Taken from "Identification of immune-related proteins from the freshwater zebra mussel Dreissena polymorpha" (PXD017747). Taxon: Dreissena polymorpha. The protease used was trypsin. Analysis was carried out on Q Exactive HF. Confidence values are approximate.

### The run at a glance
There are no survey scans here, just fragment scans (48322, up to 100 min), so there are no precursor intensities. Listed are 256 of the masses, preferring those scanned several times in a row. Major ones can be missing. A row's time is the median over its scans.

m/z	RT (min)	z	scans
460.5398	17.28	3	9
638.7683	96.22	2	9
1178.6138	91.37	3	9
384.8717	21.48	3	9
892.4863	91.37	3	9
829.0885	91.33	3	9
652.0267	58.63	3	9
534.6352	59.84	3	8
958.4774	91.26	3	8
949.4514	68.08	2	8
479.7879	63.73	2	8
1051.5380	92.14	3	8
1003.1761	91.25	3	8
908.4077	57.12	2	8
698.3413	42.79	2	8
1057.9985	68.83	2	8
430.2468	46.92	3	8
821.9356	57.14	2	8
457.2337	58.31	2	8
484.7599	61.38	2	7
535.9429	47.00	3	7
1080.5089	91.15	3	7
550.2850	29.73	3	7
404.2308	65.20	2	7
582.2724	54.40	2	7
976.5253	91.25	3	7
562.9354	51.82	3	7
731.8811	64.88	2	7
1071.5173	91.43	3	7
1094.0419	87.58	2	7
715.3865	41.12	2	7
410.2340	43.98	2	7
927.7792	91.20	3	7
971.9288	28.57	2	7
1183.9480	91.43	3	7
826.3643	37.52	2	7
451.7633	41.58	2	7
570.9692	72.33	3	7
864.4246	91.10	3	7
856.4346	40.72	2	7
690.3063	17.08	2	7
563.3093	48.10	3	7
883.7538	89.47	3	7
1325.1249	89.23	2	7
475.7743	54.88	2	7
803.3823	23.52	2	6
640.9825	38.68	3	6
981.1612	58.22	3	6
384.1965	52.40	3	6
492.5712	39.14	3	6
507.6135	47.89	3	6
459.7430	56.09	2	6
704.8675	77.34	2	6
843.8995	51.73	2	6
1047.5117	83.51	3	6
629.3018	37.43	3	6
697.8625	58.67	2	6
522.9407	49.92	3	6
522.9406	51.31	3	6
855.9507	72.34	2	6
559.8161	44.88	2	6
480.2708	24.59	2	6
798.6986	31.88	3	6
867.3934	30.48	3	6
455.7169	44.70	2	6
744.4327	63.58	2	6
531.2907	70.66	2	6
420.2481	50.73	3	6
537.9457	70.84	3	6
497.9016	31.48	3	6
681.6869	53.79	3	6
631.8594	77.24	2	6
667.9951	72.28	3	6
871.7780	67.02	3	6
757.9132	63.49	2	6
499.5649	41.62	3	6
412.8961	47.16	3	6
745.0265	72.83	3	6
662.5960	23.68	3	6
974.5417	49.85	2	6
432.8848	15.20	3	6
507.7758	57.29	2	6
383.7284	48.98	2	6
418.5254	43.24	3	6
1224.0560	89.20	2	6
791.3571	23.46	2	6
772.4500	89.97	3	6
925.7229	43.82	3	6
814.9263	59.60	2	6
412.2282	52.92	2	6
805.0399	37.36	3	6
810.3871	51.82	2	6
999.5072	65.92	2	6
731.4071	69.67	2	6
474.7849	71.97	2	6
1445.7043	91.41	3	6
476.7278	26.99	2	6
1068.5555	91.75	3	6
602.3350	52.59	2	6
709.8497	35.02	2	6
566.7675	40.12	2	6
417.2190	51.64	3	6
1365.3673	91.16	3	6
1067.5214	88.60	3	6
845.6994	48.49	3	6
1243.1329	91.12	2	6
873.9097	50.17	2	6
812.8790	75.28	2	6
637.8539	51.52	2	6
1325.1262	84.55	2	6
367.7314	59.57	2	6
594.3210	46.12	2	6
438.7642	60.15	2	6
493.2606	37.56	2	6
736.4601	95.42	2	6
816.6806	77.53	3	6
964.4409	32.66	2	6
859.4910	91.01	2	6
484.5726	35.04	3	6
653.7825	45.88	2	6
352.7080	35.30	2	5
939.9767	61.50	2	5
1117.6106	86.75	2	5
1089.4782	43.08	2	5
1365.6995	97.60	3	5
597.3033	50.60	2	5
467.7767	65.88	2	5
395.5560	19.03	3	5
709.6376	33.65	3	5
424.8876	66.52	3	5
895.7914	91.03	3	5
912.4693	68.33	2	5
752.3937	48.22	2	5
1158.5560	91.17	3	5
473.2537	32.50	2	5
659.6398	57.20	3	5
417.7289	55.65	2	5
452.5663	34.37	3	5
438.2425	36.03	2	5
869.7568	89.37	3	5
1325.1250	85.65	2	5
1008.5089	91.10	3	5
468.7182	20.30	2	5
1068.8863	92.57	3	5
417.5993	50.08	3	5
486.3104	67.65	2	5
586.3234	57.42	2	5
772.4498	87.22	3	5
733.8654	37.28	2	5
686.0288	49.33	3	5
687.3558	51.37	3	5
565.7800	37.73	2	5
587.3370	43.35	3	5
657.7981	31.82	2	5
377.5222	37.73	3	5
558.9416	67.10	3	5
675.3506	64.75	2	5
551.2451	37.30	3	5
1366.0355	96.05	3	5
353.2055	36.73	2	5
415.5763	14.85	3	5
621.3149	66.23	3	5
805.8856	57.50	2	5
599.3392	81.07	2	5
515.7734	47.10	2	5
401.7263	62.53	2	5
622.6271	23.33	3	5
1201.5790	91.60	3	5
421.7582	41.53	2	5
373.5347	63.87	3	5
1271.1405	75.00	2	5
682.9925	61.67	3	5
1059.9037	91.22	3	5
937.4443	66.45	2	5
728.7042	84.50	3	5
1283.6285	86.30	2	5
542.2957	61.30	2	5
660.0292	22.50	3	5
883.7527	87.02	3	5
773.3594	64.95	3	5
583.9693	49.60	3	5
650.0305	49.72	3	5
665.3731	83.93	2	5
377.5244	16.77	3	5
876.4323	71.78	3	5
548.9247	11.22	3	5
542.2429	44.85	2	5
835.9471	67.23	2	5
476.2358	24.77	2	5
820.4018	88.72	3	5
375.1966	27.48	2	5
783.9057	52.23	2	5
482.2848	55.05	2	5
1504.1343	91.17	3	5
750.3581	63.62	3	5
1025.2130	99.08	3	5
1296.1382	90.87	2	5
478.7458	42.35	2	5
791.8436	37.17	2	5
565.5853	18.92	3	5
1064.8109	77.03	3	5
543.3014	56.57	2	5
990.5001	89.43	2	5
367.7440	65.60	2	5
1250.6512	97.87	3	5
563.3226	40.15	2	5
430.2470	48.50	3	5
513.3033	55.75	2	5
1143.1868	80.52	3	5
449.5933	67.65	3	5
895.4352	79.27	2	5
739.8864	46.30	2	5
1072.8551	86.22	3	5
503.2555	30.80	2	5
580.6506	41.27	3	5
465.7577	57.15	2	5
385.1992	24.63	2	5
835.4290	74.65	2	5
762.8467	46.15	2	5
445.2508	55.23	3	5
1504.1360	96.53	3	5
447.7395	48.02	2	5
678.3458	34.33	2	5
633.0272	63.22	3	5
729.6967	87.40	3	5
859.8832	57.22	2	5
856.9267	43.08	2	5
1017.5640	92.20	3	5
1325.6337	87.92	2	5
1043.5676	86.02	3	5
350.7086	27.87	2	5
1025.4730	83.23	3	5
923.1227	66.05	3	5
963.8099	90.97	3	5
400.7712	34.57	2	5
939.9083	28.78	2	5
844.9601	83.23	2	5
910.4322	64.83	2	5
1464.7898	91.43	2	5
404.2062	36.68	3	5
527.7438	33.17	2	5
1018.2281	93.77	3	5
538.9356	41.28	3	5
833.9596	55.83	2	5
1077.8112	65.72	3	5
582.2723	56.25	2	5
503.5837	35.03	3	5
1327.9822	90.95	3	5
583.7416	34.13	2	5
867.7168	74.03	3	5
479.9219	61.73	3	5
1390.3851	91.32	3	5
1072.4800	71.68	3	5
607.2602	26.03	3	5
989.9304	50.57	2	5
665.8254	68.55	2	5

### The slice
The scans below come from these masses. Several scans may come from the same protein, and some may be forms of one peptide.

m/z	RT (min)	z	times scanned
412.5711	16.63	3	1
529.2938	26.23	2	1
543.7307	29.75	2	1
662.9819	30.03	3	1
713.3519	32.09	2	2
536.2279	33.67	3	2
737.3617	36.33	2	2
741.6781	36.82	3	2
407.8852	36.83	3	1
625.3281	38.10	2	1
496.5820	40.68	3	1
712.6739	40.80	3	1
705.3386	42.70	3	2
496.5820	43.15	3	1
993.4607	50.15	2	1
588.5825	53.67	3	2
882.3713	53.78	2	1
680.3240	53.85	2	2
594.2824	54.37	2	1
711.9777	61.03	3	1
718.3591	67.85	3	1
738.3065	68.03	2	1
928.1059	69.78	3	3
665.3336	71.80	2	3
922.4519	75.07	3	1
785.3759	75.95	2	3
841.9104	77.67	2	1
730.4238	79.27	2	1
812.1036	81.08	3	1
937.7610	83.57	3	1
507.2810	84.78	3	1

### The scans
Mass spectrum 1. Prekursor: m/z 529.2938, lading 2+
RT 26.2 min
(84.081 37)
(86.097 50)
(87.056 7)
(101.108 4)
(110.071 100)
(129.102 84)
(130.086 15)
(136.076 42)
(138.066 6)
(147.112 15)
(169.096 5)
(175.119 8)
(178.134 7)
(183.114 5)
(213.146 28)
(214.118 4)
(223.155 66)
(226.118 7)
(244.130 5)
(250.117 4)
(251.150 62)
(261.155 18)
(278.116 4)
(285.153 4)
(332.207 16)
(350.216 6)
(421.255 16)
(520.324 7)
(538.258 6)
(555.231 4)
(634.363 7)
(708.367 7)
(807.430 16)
Assignments:
| m/z | ion |
|---|---|
| 147.112 | y1 |
| 261.155 | y2 |
| 538.258 | y4 |
| 708.367 | y6 |
| 807.430 | y7 |
| 251.150 | b2 |
| 350.216 | b3 |
| 421.255 | b4 |
| 520.324 | b5 |
| 634.363 | b6 |
| 129.102 | y1-H2O |
| 130.086 | y1-NH3 |
| 244.130 | y2-NH3 |
| 332.207 | b3-H2O |
| 223.155 | a2 |
| 214.118 | int VN |
| 285.153 | int AVN |
| 84.081 | imm K-NH3 |
| 86.097 | imm L/I |
| 87.056 | imm N |
| 101.108 | imm K |
| 110.071 | imm H |
| 136.076 | imm Y |
Ranked matches:
- HLVAVNYNK, probability 99%

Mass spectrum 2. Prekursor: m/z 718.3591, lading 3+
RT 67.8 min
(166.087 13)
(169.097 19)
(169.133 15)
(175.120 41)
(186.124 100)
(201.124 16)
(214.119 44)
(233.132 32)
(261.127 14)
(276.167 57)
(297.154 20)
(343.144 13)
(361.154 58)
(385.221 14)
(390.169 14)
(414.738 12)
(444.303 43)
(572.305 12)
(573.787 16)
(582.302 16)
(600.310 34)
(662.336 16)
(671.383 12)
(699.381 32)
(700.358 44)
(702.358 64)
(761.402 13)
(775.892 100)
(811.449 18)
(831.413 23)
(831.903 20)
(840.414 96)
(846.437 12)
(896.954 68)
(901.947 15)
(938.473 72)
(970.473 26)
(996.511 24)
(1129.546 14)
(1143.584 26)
Assignments:
| m/z | ion |
|---|---|
| 175.120 | y1 |
| 444.303 | y3 |
| 414.738 | y7++ |
| 573.787 | y10++ |
| 702.358 | y13++ |
| 775.892 | y14++ |
| 840.414 | y15++ |
| 896.954 | y16++ |
| 970.473 | y17++ |
| 214.119 | b2 |
| 361.154 | b3 |
| 811.449 | y7-NH3 |
| 1129.546 | y10-NH3 |
| 831.413 | y15-H2O++ |
| 831.903 | y15-NH3++ |
| 938.473 | y17-CH4SO++ |
| 297.154 | b3-CH4SO |
| 343.144 | b3-H2O |
| 186.124 | a2 |
| 169.097 | int AP |
| 201.124 | int SL |
| 233.132 | int M(ox)I-CO |
| 261.127 | int M(ox)I |
| 385.221 | int DLR |
| 390.169 | int M(ox)IE |
Ranked matches:
- NVM(ox)IEFGSLSC(cam)APTADLRR, probability 90%

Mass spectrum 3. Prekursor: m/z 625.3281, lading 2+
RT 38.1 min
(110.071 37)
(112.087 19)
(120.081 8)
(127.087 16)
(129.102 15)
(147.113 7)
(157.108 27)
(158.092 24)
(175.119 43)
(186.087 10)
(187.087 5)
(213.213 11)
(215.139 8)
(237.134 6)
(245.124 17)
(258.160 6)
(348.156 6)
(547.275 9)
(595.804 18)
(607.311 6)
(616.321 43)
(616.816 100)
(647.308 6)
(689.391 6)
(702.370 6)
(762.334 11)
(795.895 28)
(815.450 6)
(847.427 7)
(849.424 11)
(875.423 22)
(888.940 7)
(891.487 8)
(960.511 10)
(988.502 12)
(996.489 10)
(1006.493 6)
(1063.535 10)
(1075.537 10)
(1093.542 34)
Assignments:
| m/z | ion |
|---|---|
| 175.119 | y1 |
| 689.391 | y7 |
| 849.424 | y8 |
| 996.489 | y9 |
| 1093.542 | y10 |
| 547.275 | y10++ |
| 762.334 | b7 |
| 875.423 | b8 |
| 988.502 | b9 |
| 1075.537 | b10 |
| 157.108 | y1-H2O |
| 158.092 | y1-NH3 |
| 245.124 | y2-NH3 |
| 237.134 | b2-NH3 |
| 847.427 | a8 |
| 960.511 | a9 |
| 616.321 | parent-H2O++ |
| 616.816 | parent-NH3++ |
| 112.087 | imm R-NH3 |
| 120.081 | imm F |
Ranked matches:
- RPFC(cam)GGSLISR, probability 99%

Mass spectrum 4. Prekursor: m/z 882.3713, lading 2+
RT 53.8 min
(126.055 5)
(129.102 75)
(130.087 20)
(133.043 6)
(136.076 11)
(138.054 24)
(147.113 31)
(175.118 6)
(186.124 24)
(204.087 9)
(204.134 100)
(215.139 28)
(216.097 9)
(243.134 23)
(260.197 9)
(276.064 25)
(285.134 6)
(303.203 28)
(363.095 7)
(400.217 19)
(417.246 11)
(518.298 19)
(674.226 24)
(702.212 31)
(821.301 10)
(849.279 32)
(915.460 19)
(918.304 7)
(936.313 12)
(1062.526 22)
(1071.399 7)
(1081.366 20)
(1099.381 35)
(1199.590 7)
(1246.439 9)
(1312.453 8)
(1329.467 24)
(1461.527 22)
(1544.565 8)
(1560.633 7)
Assignments:
| m/z | ion |
|---|---|
| 147.113 | y1 |
| 204.134 | y2 |
| 303.203 | y3 |
| 417.246 | y4 |
| 518.298 | y5 |
| 276.064 | b2 |
| 363.095 | b3 |
| 1099.381 | b9 |
| 1246.439 | b10 |
| 1461.527 | b12 |
| 1560.633 | b13 |
| 129.102 | y1-H2O |
| 130.087 | y1-NH3 |
| 186.124 | y2-H2O |
| 400.217 | y4-NH3 |
| 1081.366 | b9-H2O |
| 1329.467 | b11-H2O |
| 133.043 | a1 |
| 216.097 | int TN |
| 136.076 | imm Y |
Ranked matches:
- C(cam)DSPNNYTM(ox)FTNVGK, probability 98%

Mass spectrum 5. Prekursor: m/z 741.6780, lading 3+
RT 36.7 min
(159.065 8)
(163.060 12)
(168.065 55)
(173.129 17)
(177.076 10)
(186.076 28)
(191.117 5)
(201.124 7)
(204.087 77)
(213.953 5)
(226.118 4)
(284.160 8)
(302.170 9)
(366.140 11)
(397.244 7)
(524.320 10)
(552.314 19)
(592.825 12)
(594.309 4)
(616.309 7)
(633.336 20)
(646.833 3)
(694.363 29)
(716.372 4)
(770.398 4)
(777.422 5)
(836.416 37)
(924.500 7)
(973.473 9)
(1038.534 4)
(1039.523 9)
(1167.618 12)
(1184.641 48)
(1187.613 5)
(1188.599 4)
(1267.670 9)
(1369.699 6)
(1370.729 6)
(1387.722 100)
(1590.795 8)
Assignments:
| m/z | ion |
|---|---|
| 633.336 | y5 |
| 770.398 | y6 |
| 201.124 | b2 |
| 302.170 | b3 |
| 552.314 | b5 |
| 777.422 | b7 |
| 924.500 | b8 |
| 1038.534 | b9 |
| 616.309 | y5-NH3 |
| 284.160 | b3-H2O |
| 397.244 | b4-H2O |
| 173.129 | a2 |
| 524.320 | a5 |
| 168.065 | oxonium HexNAc-2H2O |
| 186.076 | oxonium HexNAc-H2O |
| 204.087 | oxonium HexNAc |
| 366.140 | oxonium HexHexNAc |
| 592.825 | Y0++ |
| 694.363 | Y1++ |
| 1184.641 | Y0 |
| 1387.722 | Y1 |
| 1590.795 | Y2 |
| 226.118 | int PQ |
Ranked matches:
- SITIHPQFNK, glycosylated (about 1038 Da of glycan, composition uncertain), probability 90%

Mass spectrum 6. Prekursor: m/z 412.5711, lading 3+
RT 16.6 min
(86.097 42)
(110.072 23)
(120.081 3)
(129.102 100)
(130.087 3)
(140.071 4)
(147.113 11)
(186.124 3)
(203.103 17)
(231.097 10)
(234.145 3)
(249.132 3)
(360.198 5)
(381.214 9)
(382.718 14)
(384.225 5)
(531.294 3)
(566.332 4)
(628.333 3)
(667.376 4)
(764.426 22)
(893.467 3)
Assignments:
| m/z | ion |
|---|---|
| 147.113 | y1 |
| 234.145 | y2 |
| 381.214 | y3 |
| 566.332 | y5 |
| 667.376 | y6 |
| 764.426 | y7 |
| 382.718 | y7++ |
| 893.467 | y8 |
| 129.102 | y1-H2O |
| 130.087 | y1-NH3 |
| 186.124 | int GK |
| 203.103 | int TE-CO |
| 231.097 | int TE |
| 384.225 | int PTGK |
| 531.294 | int PTGKF |
| 86.097 | imm L/I |
| 120.081 | imm F |
Ranked matches:
- IKTEPTGKFSK, probability 99%

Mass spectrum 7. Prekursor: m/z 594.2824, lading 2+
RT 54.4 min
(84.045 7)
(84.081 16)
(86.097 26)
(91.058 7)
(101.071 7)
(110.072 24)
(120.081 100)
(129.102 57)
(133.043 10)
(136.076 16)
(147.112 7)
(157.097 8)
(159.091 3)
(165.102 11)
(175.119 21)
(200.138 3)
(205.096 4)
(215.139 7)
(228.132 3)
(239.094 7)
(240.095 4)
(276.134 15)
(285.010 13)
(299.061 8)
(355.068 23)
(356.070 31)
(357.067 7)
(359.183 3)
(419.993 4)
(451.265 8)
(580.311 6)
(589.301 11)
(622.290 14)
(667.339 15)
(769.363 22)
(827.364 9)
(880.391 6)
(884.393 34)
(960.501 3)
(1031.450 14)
Assignments:
| m/z | ion |
|---|---|
| 175.119 | y1 |
| 451.265 | y3 |
| 580.311 | y4 |
| 667.339 | y5 |
| 827.364 | y6 |
| 884.393 | y7 |
| 157.097 | b2 |
| 129.102 | a2 |
| 205.096 | int FG |
| 84.045 | imm E-H2O |
| 86.097 | imm L/I |
| 120.081 | imm F |
| 133.043 | imm C(cam) |
| 136.076 | imm Y |
Ranked matches:
- GVFGC(cam)SEYIR, probability 99%

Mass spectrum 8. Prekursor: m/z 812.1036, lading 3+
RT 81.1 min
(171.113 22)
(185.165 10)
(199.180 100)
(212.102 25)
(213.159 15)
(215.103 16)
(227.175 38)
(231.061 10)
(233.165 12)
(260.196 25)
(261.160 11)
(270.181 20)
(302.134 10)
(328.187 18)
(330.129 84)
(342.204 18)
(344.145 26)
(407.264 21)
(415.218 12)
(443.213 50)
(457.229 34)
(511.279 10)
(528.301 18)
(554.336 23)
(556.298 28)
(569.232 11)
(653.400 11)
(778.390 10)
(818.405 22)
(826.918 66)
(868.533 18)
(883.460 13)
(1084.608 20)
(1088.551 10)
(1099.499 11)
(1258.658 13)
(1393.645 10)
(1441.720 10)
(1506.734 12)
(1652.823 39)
Assignments:
| m/z | ion |
|---|---|
| 260.196 | y2 |
| 407.264 | y3 |
| 554.336 | y4 |
| 653.400 | y5 |
| 868.533 | y7 |
| 1084.608 | y9 |
| 1441.720 | y12 |
| 778.390 | y13++ |
| 1652.823 | y14 |
| 826.918 | y14++ |
| 883.460 | y15++ |
| 227.175 | b2 |
| 342.204 | b3 |
| 457.229 | b4 |
| 556.298 | b5 |
| 818.405 | y14-NH3++ |
| 199.180 | a2 |
| 528.301 | a5 |
| 185.165 | int VL-CO |
| 212.102 | int PN |
| 213.159 | int VL |
| 215.103 | int DV |
| 231.061 | int DD |
| 233.165 | int FL-CO |
| 261.160 | int FL |
| 328.187 | int DVL |
| 330.129 | int DDV |
| 344.145 | int LDD |
| 443.213 | int LDDV |
| 569.232 | int PNNNE |
Ranked matches:
- LLDDVLLPNNNETDSKVFFLK, probability 99%

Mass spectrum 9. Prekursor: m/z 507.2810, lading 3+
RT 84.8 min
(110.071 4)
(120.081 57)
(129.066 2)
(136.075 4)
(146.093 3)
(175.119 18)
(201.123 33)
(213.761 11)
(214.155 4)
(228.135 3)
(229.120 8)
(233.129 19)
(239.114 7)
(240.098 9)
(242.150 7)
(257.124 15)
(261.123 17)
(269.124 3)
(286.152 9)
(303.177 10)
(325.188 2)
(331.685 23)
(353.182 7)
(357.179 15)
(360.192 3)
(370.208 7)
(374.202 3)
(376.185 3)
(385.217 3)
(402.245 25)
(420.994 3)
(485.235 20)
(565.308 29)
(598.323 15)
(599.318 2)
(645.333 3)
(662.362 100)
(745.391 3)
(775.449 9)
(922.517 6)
Assignments:
| m/z | ion |
|---|---|
| 175.119 | y1 |
| 303.177 | y2 |
| 402.245 | y3 |
| 565.308 | y4 |
| 662.362 | y5 |
| 331.685 | y5++ |
| 775.449 | y6 |
| 922.517 | y7 |
| 229.120 | b2 |
| 357.179 | b3 |
| 485.235 | b4 |
| 598.323 | b5 |
| 745.391 | b6 |
| 286.152 | y2-NH3 |
| 385.217 | y3-NH3 |
| 645.333 | y5-NH3 |
| 201.123 | a2 |
| 214.155 | int LQ-CO |
| 228.135 | int VQ |
| 233.129 | int PY-CO |
| 242.150 | int LQ |
| 257.124 | int QQ |
| 261.123 | int PY |
| 360.192 | int PYV |
| 370.208 | int LQQ |
| 120.081 | imm F |
| 136.075 | imm Y |
Ranked matches:
- DLQQIFLPYVQR, probability 99%

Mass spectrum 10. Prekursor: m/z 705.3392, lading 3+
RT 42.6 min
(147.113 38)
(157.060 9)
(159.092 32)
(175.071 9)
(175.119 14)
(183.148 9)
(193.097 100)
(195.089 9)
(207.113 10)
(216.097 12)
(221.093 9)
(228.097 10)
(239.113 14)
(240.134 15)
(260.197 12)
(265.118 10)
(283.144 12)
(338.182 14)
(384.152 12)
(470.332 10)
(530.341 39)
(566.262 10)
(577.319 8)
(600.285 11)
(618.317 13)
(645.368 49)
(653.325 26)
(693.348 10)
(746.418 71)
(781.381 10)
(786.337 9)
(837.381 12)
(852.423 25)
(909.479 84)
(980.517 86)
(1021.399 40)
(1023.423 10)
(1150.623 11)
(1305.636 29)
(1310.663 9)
Assignments:
| m/z | ion |
|---|---|
| 147.113 | y1 |
| 530.341 | y4 |
| 645.368 | y5 |
| 746.418 | y6 |
| 909.479 | y7 |
| 980.517 | y8 |
| 1150.623 | y10 |
| 1310.663 | y11 |
| 221.093 | b2 |
| 384.152 | b3 |
| 193.097 | a2 |
| 265.118 | int YT |
Ranked matches:
- GYYEKYC(cam)GIAYTDQVRK, probability 99%

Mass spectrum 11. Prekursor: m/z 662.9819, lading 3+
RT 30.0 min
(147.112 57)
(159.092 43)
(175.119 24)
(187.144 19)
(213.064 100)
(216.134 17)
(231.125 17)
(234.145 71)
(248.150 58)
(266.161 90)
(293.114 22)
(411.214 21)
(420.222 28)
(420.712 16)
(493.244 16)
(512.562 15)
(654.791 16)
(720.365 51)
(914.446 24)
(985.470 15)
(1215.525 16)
Assignments:
| m/z | ion |
|---|---|
| 147.112 | y1 |
| 234.145 | y2 |
| 420.222 | y3 |
| 720.365 | y6 |
| 914.446 | y8 |
| 493.244 | y9++ |
| 1215.525 | y11 |
| 266.161 | b2 |
| 216.134 | y2-H2O |
| 248.150 | b2-H2O |
| 411.214 | b3-H2O |
| 293.114 | int YE |
| 159.092 | imm W |
Ranked matches:
- HKYETLDDAGHTQAWSK, probability 99%

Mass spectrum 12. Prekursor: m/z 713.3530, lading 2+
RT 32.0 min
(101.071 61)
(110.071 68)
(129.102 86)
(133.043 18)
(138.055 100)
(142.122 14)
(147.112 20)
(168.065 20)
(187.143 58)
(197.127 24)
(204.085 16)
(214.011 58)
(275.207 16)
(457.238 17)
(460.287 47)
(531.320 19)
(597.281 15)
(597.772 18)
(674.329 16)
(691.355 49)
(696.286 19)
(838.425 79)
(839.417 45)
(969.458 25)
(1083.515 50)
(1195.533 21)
Assignments:
| m/z | ion |
|---|---|
| 147.112 | y1 |
| 275.207 | y2 |
| 460.287 | y4 |
| 531.320 | y5 |
| 691.355 | y6 |
| 838.425 | y7 |
| 969.458 | y8 |
| 1083.515 | y9 |
| 457.238 | b4 |
| 129.102 | y1-H2O |
| 674.329 | y6-NH3 |
| 597.772 | y10-NH3++ |
| 197.127 | b2-H2O |
| 187.143 | a2 |
| 101.071 | imm Q |
| 133.043 | imm C(cam) |
Ranked matches:
- LTQNMFC(cam)AGQKK, probability 99%

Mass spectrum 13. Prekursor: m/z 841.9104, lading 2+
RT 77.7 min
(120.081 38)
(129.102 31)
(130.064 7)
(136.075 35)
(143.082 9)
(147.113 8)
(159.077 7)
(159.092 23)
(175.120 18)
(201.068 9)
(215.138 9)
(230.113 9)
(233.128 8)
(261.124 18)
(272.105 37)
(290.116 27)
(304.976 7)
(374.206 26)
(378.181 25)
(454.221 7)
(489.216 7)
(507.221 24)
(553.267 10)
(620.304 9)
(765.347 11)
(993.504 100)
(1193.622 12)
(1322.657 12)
Assignments:
| m/z | ion |
|---|---|
| 147.113 | y1 |
| 378.181 | y3 |
| 507.221 | y4 |
| 620.304 | y5 |
| 993.504 | y8 |
| 1193.622 | y10 |
| 1322.657 | y11 |
| 290.116 | b3 |
| 129.102 | y1-H2O |
| 489.216 | y4-H2O |
| 201.068 | b2-H2O |
| 272.105 | b3-H2O |
| 143.082 | int AA |
| 159.077 | int SA |
| 230.113 | int SAA |
| 233.128 | int PY-CO |
| 261.124 | int PY |
| 374.206 | int LPY |
| 136.075 | imm Y |
Ranked matches:
- MSAAESLPYLIEC(cam)AK, probability 99%

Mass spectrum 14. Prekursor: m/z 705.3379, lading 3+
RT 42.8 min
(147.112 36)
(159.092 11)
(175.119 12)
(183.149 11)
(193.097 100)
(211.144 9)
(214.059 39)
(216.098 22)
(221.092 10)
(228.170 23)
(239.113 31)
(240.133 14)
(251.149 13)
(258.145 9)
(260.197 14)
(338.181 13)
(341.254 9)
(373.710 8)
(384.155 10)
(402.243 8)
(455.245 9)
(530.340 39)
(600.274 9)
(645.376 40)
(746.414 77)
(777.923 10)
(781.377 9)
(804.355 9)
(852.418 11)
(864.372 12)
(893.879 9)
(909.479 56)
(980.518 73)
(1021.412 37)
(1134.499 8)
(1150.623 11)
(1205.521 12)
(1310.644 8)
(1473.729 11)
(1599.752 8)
Same precursor as scan 10 and at about the same time. Shared peaks include that scan's y1, y4, y5, y6, y7, y8, y10 and y11.
Assignments:
| m/z | ion |
|---|---|
| 147.112 | y1 |
| 530.340 | y4 |
| 645.376 | y5 |
| 746.414 | y6 |
| 373.710 | y6++ |
| 909.479 | y7 |
| 455.245 | y7++ |
| 980.518 | y8 |
| 1150.623 | y10 |
| 1310.644 | y11 |
| 1473.729 | y12 |
| 221.092 | b2 |
| 384.155 | b3 |
| 804.355 | b6 |
| 1021.412 | b8 |
| 1134.499 | b9 |
| 1205.521 | b10 |
| 193.097 | a2 |
| 240.133 | int EK-H2O |
| 258.145 | int EK |
Ranked matches:
- GYYEKYC(cam)GIAYTDQVRK, probability 99%

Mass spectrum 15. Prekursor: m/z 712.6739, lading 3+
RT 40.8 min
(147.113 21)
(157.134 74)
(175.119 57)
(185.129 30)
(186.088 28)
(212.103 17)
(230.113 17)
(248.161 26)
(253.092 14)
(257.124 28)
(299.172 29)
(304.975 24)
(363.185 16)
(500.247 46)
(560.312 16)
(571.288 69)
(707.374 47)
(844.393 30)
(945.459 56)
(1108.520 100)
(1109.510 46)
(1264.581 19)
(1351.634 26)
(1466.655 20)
Assignments:
| m/z | ion |
|---|---|
| 147.113 | y1 |
| 248.161 | y2 |
| 363.185 | y3 |
| 500.247 | y4 |
| 571.288 | y5 |
| 844.393 | y7 |
| 945.459 | y8 |
| 1108.520 | y9 |
| 1264.581 | y11 |
| 1351.634 | y12 |
| 185.129 | b2 |
| 299.172 | b3 |
| 1466.655 | b14 |
| 157.134 | a2 |
| 186.088 | int AN |
| 212.103 | int TQ-H2O |
| 230.113 | int TQ |
| 253.092 | int HD |
| 257.124 | int ANA |
Ranked matches:
- IANAATQDSGVYTC(pam)VAHDTK, probability 75%

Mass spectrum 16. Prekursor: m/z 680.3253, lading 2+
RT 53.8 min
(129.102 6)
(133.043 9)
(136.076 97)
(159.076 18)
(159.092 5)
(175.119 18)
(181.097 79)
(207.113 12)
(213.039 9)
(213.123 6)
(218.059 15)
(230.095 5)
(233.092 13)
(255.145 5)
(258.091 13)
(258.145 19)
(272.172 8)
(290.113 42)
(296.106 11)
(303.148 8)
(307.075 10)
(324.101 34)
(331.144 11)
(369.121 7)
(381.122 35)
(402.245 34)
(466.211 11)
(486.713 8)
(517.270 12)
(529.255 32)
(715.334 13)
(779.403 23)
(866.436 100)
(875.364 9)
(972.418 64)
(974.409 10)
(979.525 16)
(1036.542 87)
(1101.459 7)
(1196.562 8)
Assignments: none made
Ranked matches: no peptide assigned

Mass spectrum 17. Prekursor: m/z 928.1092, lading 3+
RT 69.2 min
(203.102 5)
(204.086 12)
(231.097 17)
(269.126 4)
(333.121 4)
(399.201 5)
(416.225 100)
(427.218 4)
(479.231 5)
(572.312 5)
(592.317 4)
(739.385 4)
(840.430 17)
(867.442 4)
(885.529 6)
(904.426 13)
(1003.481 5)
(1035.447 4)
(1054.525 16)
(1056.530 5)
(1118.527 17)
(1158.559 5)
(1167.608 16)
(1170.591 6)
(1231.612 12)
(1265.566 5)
Assignments:
| m/z | ion |
|---|---|
| 416.225 | y4 |
| 572.312 | y6 |
| 904.426 | y9 |
| 1003.481 | y10 |
| 1118.527 | y11 |
| 1231.612 | y12 |
| 231.097 | b2 |
| 1265.566 | b11 |
| 399.201 | y4-NH3 |
| 840.430 | y9-CH4SO |
| 1054.525 | y11-CH4SO |
| 1167.608 | y12-CH4SO |
| 427.218 | b4-H2O |
| 203.102 | a2 |
| 333.121 | int GM(ox)Q |
Ranked matches:
- TEITYNKDGDQWVIDVGM(ox)QGVPGSR as its M+1 isotope, probability 90%

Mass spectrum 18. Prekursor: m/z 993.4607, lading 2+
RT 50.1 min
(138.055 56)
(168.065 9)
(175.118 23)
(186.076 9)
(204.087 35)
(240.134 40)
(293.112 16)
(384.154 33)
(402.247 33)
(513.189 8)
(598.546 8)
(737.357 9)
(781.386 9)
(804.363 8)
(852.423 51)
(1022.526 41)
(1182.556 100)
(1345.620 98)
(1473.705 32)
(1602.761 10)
Against scan 14, the neutral mass is about 128.09 Da lighter. Recurring here: scan 14's b3 and b6. Moved by the same mass: that scan's y4 to 402.247 (y3 here), y7 to 781.386 (y6 here), y8 to 852.423 (y7 here), y10 to 1022.526 (y9 here), y11 to 1182.556 (y10 here).
Assignments:
| m/z | ion |
|---|---|
| 175.118 | y1 |
| 402.247 | y3 |
| 781.386 | y6 |
| 852.423 | y7 |
| 1022.526 | y9 |
| 1182.556 | y10 |
| 1345.620 | y11 |
| 1473.705 | y12 |
| 737.357 | y12++ |
| 1602.761 | y13 |
| 384.154 | b3 |
| 513.189 | b4 |
| 804.363 | b6 |
| 293.112 | int YE |
Ranked matches:
- GYYEKYC(cam)GIAYTDQVR, probability 99%

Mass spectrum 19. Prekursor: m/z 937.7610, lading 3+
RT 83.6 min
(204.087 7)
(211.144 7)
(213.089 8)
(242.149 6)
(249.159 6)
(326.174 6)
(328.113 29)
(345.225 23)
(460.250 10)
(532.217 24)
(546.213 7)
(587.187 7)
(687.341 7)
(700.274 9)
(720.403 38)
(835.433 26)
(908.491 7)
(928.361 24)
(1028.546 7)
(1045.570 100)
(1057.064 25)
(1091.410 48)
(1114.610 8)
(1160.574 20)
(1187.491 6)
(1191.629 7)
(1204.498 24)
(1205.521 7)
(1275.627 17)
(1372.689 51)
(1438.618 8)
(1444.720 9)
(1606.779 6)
Assignments:
| m/z | ion |
|---|---|
| 345.225 | y3 |
| 460.250 | y4 |
| 720.403 | y6 |
| 835.433 | y7 |
| 1045.570 | y9 |
| 1275.627 | y11 |
| 1372.689 | y12 |
| 1606.779 | y14 |
| 587.187 | b5 |
| 700.274 | b6 |
| 928.361 | b8 |
| 1091.410 | b9 |
| 546.213 | b9++ |
| 1204.498 | b10 |
| 1438.618 | b12 |
| 1028.546 | y9-NH3 |
| 1187.491 | b10-NH3 |
| 211.144 | int PL |
| 213.089 | int PD |
| 326.174 | int DPL |
| 328.113 | int PDD |
Ranked matches:
- SC(cam)DSHINNYIYAPDDPLDFIDAVR as its M+1 isotope, probability 99%

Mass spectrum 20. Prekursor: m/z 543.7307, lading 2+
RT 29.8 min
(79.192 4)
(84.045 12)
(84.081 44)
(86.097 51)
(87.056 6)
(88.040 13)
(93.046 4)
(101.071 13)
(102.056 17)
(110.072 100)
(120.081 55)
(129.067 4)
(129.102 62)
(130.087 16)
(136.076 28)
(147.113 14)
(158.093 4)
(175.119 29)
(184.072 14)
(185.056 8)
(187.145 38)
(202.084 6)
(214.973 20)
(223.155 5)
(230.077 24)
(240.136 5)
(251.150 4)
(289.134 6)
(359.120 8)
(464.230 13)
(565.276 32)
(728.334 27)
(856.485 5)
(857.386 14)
Assignments:
| m/z | ion |
|---|---|
| 175.119 | y1 |
| 464.230 | y4 |
| 565.276 | y5 |
| 728.334 | y6 |
| 857.386 | y7 |
| 230.077 | b2 |
| 359.120 | b3 |
| 158.093 | y1-NH3 |
| 289.134 | y2-NH3 |
| 87.056 | a1 |
| 202.084 | a2 |
| 84.045 | imm E-H2O |
| 88.040 | imm D |
| 102.056 | imm E |
| 136.076 | imm Y |
Ranked matches:
- NDEYTSAMR, probability 99%

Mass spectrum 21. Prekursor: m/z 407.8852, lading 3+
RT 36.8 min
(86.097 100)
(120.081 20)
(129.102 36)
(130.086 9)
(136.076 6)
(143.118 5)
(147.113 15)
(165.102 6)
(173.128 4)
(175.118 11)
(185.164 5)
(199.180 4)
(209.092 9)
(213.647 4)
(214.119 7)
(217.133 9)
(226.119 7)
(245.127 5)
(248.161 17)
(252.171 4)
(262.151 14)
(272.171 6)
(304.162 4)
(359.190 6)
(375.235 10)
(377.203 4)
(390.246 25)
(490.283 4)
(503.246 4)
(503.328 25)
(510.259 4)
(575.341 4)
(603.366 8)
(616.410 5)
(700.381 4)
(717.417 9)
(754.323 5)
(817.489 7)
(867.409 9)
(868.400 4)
Assignments:
| m/z | ion |
|---|---|
| 147.113 | y1 |
| 390.246 | y3 |
| 503.328 | y4 |
| 252.171 | y4++ |
| 616.410 | y5 |
| 817.489 | y8 |
| 245.127 | b2 |
| 129.102 | y1-H2O |
| 130.086 | y1-NH3 |
| 217.133 | a2 |
| 86.097 | imm L/I |
| 120.081 | imm F |
Ranked matches:
- PFC(cam)GGSLISRK, probability 99%

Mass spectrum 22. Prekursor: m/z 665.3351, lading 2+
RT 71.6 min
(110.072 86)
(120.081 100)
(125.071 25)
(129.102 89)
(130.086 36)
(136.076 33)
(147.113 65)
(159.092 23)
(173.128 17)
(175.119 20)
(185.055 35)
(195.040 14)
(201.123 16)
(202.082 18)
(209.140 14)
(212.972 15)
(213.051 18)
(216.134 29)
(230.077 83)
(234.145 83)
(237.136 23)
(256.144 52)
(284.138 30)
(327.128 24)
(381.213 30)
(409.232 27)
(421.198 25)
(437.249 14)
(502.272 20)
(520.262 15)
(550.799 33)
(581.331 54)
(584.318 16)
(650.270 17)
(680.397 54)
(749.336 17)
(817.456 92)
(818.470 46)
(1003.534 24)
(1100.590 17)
Assignments:
| m/z | ion |
|---|---|
| 147.113 | y1 |
| 234.145 | y2 |
| 381.213 | y3 |
| 581.331 | y5 |
| 680.397 | y6 |
| 817.456 | y7 |
| 409.232 | y7++ |
| 1003.534 | y8 |
| 502.272 | y8++ |
| 1100.590 | y9 |
| 550.799 | y9++ |
| 230.077 | b2 |
| 327.128 | b3 |
| 650.270 | b5 |
| 749.336 | b6 |
| 129.102 | y1-H2O |
| 130.086 | y1-NH3 |
| 216.134 | y2-H2O |
| 213.051 | b2-NH3 |
| 202.082 | a2 |
| 173.128 | int SL-CO |
| 201.123 | int SL |
| 209.140 | int HV-CO |
| 237.136 | int HV |
| 256.144 | int PW-CO |
| 284.138 | int PW |
| 421.198 | int PWH |
| 437.249 | int HVSL |
| 110.072 | imm H |
| 120.081 | imm F |
| 159.092 | imm W |
Ranked matches:
- DNPWHVSLFSK, probability 99%

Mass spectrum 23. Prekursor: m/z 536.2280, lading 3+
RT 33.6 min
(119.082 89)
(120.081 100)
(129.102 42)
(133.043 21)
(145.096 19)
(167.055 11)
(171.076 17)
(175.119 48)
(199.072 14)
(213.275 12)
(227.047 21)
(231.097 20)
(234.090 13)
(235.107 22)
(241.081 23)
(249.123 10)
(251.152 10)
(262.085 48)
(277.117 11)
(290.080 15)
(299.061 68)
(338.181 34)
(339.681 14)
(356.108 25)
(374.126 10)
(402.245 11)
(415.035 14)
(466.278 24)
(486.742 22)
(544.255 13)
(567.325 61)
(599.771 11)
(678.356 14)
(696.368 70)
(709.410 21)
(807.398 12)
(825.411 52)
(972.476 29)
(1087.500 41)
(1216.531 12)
Assignments:
| m/z | ion |
|---|---|
| 175.119 | y1 |
| 338.181 | y2 |
| 466.278 | y3 |
| 567.325 | y4 |
| 696.368 | y5 |
| 825.411 | y6 |
| 972.476 | y7 |
| 486.742 | y7++ |
| 1087.500 | y8 |
| 544.255 | y8++ |
| 262.085 | b2 |
| 678.356 | y5-H2O |
| 339.681 | y5-H2O++ |
| 807.398 | y6-H2O |
| 599.771 | y9-H2O++ |
| 234.090 | a2 |
| 231.097 | int ET |
| 249.123 | int FE-CO |
| 277.117 | int FE |
| 290.080 | int C(cam)E |
| 120.081 | imm F |
| 133.043 | imm C(cam) |
Ranked matches:
- TC(cam)EEDFEETKYR, probability 99%

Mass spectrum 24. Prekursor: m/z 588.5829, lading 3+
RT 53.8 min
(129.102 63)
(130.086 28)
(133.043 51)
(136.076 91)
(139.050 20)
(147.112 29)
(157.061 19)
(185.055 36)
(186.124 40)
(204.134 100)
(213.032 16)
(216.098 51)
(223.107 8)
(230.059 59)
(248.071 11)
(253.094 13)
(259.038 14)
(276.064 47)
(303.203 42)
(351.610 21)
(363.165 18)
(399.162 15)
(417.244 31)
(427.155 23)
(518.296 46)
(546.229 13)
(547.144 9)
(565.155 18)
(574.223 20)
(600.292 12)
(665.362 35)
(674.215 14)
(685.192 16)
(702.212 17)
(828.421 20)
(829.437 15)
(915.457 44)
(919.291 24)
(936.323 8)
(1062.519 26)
Same neutral mass as scan 4, in a different charge state and at about the same time. Recurring here: that scan's b2, y1, y2, y3, y4 and y5.
Assignments:
| m/z | ion |
|---|---|
| 147.112 | y1 |
| 204.134 | y2 |
| 303.203 | y3 |
| 417.244 | y4 |
| 518.296 | y5 |
| 665.362 | y6 |
| 276.064 | b2 |
| 129.102 | y1-H2O |
| 130.086 | y1-NH3 |
| 186.124 | y2-H2O |
| 133.043 | a1 |
| 248.071 | a2 |
| 216.098 | int TN |
| 363.165 | int FTN |
| 136.076 | imm Y |
Ranked matches:
- C(cam)DSPNNYTM(ox)FTNVGK, probability 98%

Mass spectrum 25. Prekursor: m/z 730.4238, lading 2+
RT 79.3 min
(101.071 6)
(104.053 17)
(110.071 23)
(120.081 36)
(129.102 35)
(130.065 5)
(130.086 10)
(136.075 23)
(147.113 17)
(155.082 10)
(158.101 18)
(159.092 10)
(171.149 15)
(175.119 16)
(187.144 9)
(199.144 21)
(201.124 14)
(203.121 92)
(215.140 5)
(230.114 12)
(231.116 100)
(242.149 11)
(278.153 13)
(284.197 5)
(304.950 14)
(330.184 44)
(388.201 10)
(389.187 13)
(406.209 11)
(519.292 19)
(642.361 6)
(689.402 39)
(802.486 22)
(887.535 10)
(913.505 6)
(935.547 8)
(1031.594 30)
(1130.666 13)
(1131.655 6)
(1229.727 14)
Assignments:
| m/z | ion |
|---|---|
| 147.113 | y1 |
| 278.153 | y2 |
| 406.209 | y3 |
| 519.292 | y4 |
| 689.402 | y6 |
| 802.486 | y7 |
| 1031.594 | y9 |
| 1130.666 | y10 |
| 1229.727 | y11 |
| 231.116 | b2 |
| 330.184 | b3 |
| 129.102 | y1-H2O |
| 130.086 | y1-NH3 |
| 388.201 | y3-H2O |
| 389.187 | y3-NH3 |
| 203.121 | a2 |
| 171.149 | int VV-CO |
| 199.144 | int VV |
| 201.124 | int VT |
| 230.114 | int TQ |
| 242.149 | int QI |
| 284.197 | int IGL |
| 101.071 | imm Q |
| 104.053 | imm M |
Ranked matches:
- MVVVTQIGLLQMK, probability 99%

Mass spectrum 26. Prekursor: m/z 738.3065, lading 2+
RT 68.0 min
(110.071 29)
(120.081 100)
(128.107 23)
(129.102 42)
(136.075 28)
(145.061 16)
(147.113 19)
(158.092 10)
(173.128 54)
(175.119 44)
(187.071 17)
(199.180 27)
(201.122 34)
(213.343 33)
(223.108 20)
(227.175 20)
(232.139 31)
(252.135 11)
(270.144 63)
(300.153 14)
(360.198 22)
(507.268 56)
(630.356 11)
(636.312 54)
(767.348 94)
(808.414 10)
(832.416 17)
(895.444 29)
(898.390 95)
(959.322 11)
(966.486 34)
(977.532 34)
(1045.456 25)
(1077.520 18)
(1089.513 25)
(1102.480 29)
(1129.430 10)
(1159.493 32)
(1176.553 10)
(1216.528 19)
Assignments:
| m/z | ion |
|---|---|
| 175.119 | y1 |
| 232.139 | y2 |
| 360.198 | y3 |
| 507.268 | y4 |
| 636.312 | y5 |
| 767.348 | y6 |
| 898.390 | y7 |
| 1045.456 | y8 |
| 1102.480 | y9 |
| 1159.493 | y10 |
| 1216.528 | y11 |
| 158.092 | y1-NH3 |
| 145.061 | a2 |
| 120.081 | imm F |
Ranked matches:
- GDSGGGFMMEFQGR, probability 99%

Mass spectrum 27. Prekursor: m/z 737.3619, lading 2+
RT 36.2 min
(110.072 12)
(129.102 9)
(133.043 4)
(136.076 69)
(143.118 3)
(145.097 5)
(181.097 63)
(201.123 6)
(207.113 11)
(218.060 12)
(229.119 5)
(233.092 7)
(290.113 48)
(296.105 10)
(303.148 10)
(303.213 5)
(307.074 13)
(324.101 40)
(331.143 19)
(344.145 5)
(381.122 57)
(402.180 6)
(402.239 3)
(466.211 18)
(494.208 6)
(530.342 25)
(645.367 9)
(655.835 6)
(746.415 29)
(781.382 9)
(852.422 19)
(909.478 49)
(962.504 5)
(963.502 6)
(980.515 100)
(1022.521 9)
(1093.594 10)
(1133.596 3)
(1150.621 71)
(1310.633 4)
Against scan 14, this peptide measures about 640.28 Da lighter. The peaks in common include that scan's y4, y5, y6, y7, y8 and y10. Moved by the same mass: that scan's b8 to 381.122 (b3 here), b9 to 494.208 (b4 here).
Assignments:
| m/z | ion |
|---|---|
| 303.213 | y2 |
| 530.342 | y4 |
| 645.367 | y5 |
| 746.415 | y6 |
| 909.478 | y7 |
| 980.515 | y8 |
| 1093.594 | y9 |
| 1150.621 | y10 |
| 655.835 | y11++ |
| 324.101 | b2 |
| 381.122 | b3 |
| 494.208 | b4 |
| 129.102 | y1-H2O |
| 962.504 | y8-H2O |
| 1133.596 | y10-NH3 |
| 296.105 | a2 |
| 466.211 | a4 |
| 218.060 | int C(cam)G |
| 331.143 | int C(cam)GI |
| 402.180 | int C(cam)GIA |
| 133.043 | imm C(cam) |
| 136.076 | imm Y |
Ranked matches:
- YC(cam)GIAYTDQVRK, probability 99%

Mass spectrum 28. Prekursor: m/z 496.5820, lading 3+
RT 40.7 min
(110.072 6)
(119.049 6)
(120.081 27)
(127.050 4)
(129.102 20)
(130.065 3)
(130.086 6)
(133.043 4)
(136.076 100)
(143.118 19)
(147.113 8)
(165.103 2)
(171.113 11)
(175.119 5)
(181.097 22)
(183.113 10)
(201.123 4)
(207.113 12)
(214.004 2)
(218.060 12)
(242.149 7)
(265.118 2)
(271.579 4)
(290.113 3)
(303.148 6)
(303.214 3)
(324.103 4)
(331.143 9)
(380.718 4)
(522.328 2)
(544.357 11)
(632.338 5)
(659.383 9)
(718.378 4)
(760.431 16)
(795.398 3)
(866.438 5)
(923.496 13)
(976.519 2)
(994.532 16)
Assignments:
| m/z | ion |
|---|---|
| 147.113 | y1 |
| 544.357 | y4 |
| 659.383 | y5 |
| 760.431 | y6 |
| 380.718 | y6++ |
| 923.496 | y7 |
| 994.532 | y8 |
| 324.103 | b2 |
| 129.102 | y1-H2O |
| 130.086 | y1-NH3 |
| 976.519 | y8-H2O |
| 143.118 | int GI-CO |
| 171.113 | int GI |
| 218.060 | int C(cam)G |
| 242.149 | int GIA |
| 265.118 | int YT |
| 331.143 | int C(cam)GI |
| 133.043 | imm C(cam) |
| 136.076 | imm Y |
Ranked matches:
- YC(cam)GIAYTDQVR(me)K, probability 45%
- YC(cam)GIAYTD(me)QVRK, probability 20%
The doubt is over which residue is modified.

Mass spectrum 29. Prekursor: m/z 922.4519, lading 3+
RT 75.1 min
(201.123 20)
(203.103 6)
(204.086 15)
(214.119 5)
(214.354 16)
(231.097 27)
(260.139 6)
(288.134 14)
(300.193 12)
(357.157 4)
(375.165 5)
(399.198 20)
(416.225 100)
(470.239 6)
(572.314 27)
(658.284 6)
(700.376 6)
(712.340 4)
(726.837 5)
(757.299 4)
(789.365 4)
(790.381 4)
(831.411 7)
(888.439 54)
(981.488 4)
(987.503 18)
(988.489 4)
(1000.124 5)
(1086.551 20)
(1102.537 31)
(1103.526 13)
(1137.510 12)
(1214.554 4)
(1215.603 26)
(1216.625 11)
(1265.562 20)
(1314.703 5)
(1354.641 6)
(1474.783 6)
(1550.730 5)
Assignments:
| m/z | ion |
|---|---|
| 416.225 | y4 |
| 572.314 | y6 |
| 700.376 | y7 |
| 831.411 | y8 |
| 888.439 | y9 |
| 987.503 | y10 |
| 1102.537 | y11 |
| 1215.603 | y12 |
| 1314.703 | y13 |
| 231.097 | b2 |
| 1137.510 | b10 |
| 1265.562 | b11 |
| 1550.730 | b13 |
| 399.198 | y4-NH3 |
| 203.103 | a2 |
Ranked matches:
- TEITYNKDGDQWVIDVGMQGVPGSR, probability 90%

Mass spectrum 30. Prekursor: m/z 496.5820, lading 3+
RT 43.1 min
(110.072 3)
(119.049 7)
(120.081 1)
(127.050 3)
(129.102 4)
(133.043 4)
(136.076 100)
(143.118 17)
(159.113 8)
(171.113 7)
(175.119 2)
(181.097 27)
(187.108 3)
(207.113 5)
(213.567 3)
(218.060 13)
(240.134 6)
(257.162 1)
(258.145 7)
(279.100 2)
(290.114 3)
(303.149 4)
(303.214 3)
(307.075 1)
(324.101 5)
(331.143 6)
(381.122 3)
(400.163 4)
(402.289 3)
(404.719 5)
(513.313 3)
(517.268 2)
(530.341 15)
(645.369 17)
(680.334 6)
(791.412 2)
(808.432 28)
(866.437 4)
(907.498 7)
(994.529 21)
Assignments: none made
Ranked matches: none found

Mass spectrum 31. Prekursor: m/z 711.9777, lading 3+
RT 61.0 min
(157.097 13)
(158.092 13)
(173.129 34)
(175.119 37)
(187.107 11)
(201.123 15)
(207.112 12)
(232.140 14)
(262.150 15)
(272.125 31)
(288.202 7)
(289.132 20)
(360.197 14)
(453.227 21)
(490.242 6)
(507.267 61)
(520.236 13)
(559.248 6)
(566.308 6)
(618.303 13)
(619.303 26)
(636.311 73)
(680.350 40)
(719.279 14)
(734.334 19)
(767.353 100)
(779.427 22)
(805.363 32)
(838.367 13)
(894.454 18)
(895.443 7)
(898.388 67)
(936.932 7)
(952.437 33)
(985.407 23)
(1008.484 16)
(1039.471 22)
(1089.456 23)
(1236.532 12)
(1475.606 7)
Against scan 26, the neutral mass is about 658.31 Da heavier. The peaks in common include that scan's y1, y2, y3, y4, y5, y6 and y7.
Assignments:
| m/z | ion |
|---|---|
| 175.119 | y1 |
| 232.140 | y2 |
| 360.197 | y3 |
| 507.267 | y4 |
| 636.311 | y5 |
| 767.353 | y6 |
| 898.388 | y7 |
| 1475.606 | y14 |
| 157.097 | b2 |
| 272.125 | b3 |
| 1089.456 | b12 |
| 1236.532 | b13 |
| 158.092 | y1-NH3 |
| 490.242 | y4-NH3 |
| 618.303 | y5-H2O |
| 289.132 | int C(cam)K |
Ranked matches:
- VGDVC(cam)KGDSGGGFMMEFQGR, probability 99%

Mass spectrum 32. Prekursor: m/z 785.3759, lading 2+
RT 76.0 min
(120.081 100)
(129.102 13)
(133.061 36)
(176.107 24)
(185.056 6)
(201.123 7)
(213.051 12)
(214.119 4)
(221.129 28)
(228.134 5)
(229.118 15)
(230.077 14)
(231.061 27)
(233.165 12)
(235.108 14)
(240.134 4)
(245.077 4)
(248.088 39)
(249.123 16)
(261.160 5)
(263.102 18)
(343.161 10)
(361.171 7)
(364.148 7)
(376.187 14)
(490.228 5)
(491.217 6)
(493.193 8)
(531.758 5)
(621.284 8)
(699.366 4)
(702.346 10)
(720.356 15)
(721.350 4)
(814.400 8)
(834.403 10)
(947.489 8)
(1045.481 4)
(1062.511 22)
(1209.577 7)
Assignments:
| m/z | ion |
|---|---|
| 133.061 | y1 |
| 248.088 | y2 |
| 361.171 | y3 |
| 249.123 | b2 |
| 364.148 | b3 |
| 493.193 | b4 |
| 621.284 | b5 |
| 720.356 | b6 |
| 834.403 | b7 |
| 947.489 | b8 |
| 1062.511 | b9 |
| 531.758 | b9++ |
| 1209.577 | b10 |
| 230.077 | y2-H2O |
| 231.061 | y2-NH3 |
| 343.161 | y3-H2O |
| 490.228 | y4-H2O |
| 491.217 | y4-NH3 |
| 702.346 | b6-H2O |
| 1045.481 | b9-NH3 |
| 221.129 | a2 |
| 201.123 | int ID-CO |
| 214.119 | int VN |
| 228.134 | int NI |
| 229.118 | int ID |
| 233.165 | int FL-CO |
| 235.108 | int DF-CO |
| 245.077 | int DE |
| 261.160 | int FL |
| 263.102 | int DF |
| 376.187 | int IDF |
| 120.081 | imm F |
Ranked matches:
- FTDEKVNIDFLDN, probability 99%

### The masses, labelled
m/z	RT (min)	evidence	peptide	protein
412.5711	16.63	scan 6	IKTEPTGKFSK	Uncharacterized protein (A0A9D4GNJ1)
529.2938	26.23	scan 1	HLVAVNYNK	Phenylalanyl tRNA synthetase beta chain core domain-containing protein (A0A9D4H7U7)
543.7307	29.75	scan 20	NDEYTSAMR	Cell wall hydrolase SleB domain-containing protein (A0A9D4JNR6)
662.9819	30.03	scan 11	HKYETLDDAGHTQAWSK	Cell wall hydrolase SleB domain-containing protein (A0A9D4JNR6)
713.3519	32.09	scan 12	LTQNMFC(cam)AGQKK	Uncharacterized protein (A0A9D4GNJ1)
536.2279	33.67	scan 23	TC(cam)EEDFEETKYR	Uncharacterized protein (A0A9D4GNJ1)
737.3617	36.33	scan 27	YC(cam)GIAYTDQVRK	Uncharacterized protein (A0A9D4GNJ1)
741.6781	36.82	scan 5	SITIHPQFNK, glycosylated (about 1038 Da of glycan, composition uncertain)	Uncharacterized protein (A0A9D4GNJ1)
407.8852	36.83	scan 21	PFC(cam)GGSLISRK	Uncharacterized protein (A0A9D4GNJ1)
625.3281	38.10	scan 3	RPFC(cam)GGSLISR	Uncharacterized protein (A0A9D4GNJ1)
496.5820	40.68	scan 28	YC(cam)GIAYTDQVR(me)K (only a guess)	Uncharacterized protein (A0A9D4GNJ1), if the peptide is right
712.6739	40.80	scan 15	IANAATQDSGVYTC(pam)VAHDTK (uncertain)	Uncharacterized protein (A0A9D4GNJ1), if the peptide is right
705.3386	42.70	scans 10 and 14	GYYEKYC(cam)GIAYTDQVRK	Uncharacterized protein (A0A9D4GNJ1)
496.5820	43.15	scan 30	unassigned	-
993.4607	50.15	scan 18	GYYEKYC(cam)GIAYTDQVR	Uncharacterized protein (A0A9D4GNJ1)
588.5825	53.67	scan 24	C(cam)DSPNNYTM(ox)FTNVGK	Uncharacterized protein (A0A9D4GNJ1)
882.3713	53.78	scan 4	C(cam)DSPNNYTM(ox)FTNVGK	Uncharacterized protein (A0A9D4GNJ1)
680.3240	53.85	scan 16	unassigned	-
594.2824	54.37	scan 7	GVFGC(cam)SEYIR	Uncharacterized protein (A0A9D4MH27)
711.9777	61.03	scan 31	VGDVC(cam)KGDSGGGFMMEFQGR	Uncharacterized protein (A0A9D4GNJ1)
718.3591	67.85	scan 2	NVM(ox)IEFGSLSC(cam)APTADLRR	Uncharacterized protein (A0A9D4GNJ1)
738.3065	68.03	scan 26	GDSGGGFMMEFQGR	Uncharacterized protein (A0A9D4GNJ1)
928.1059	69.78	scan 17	TEITYNKDGDQWVIDVGM(ox)QGVPGSR as its M+1 isotope	Uncharacterized protein (A0A9D4FF02)
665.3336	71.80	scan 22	DNPWHVSLFSK	Uncharacterized protein (A0A9D4GNJ1)
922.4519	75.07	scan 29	TEITYNKDGDQWVIDVGMQGVPGSR	Uncharacterized protein (A0A9D4FF02)
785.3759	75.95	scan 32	FTDEKVNIDFLDN	Uncharacterized protein (A0A9D4GNJ1)
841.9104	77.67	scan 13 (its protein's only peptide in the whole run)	MSAAESLPYLIEC(cam)AK	Uncharacterized protein (A0A9D4G6D8) (rests on one peptide)
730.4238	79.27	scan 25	MVVVTQIGLLQMK	Uncharacterized protein (A0A9D4FF02)
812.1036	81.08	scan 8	LLDDVLLPNNNETDSKVFFLK	14-3-3 domain-containing protein (A0A9D4C8W1)
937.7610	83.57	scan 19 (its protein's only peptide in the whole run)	SC(cam)DSHINNYIYAPDDPLDFIDAVR as its M+1 isotope	Sema domain-containing protein (A0A9D4MFJ9) (rests on one peptide)
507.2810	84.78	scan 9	DLQQIFLPYVQR	Uncharacterized protein (A0A9D4GNJ1)

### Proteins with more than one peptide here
- Scans 2, 3, 4, 5, 6, 9, 10, 12, 14, 18, 21, 22, 23, 24, 26, 27, 31 and 32: 16 peptides of Uncharacterized protein (DPMN_121836, A0A9D4GNJ1). These scans cover residues 105-115, 158-174, 191-201, 205-216, 237-255, 259-268, 332-343, 345-368, 371-390, 405-419 and 430-442 of its 442 residues. Scans 15 and 28 may belong here too.
- Scans 11 and 20: 2 peptides of Cell wall hydrolase SleB domain-containing protein (DPMN_143986, A0A9D4JNR6). These scans cover residues 55-71 and 77-85 of its 139 residues.
- Scans 17, 25 and 29: 2 peptides of Uncharacterized protein (DPMN_151279, A0A9D4FF02). These scans cover residues 41-65 and 121-133 of its 139 residues.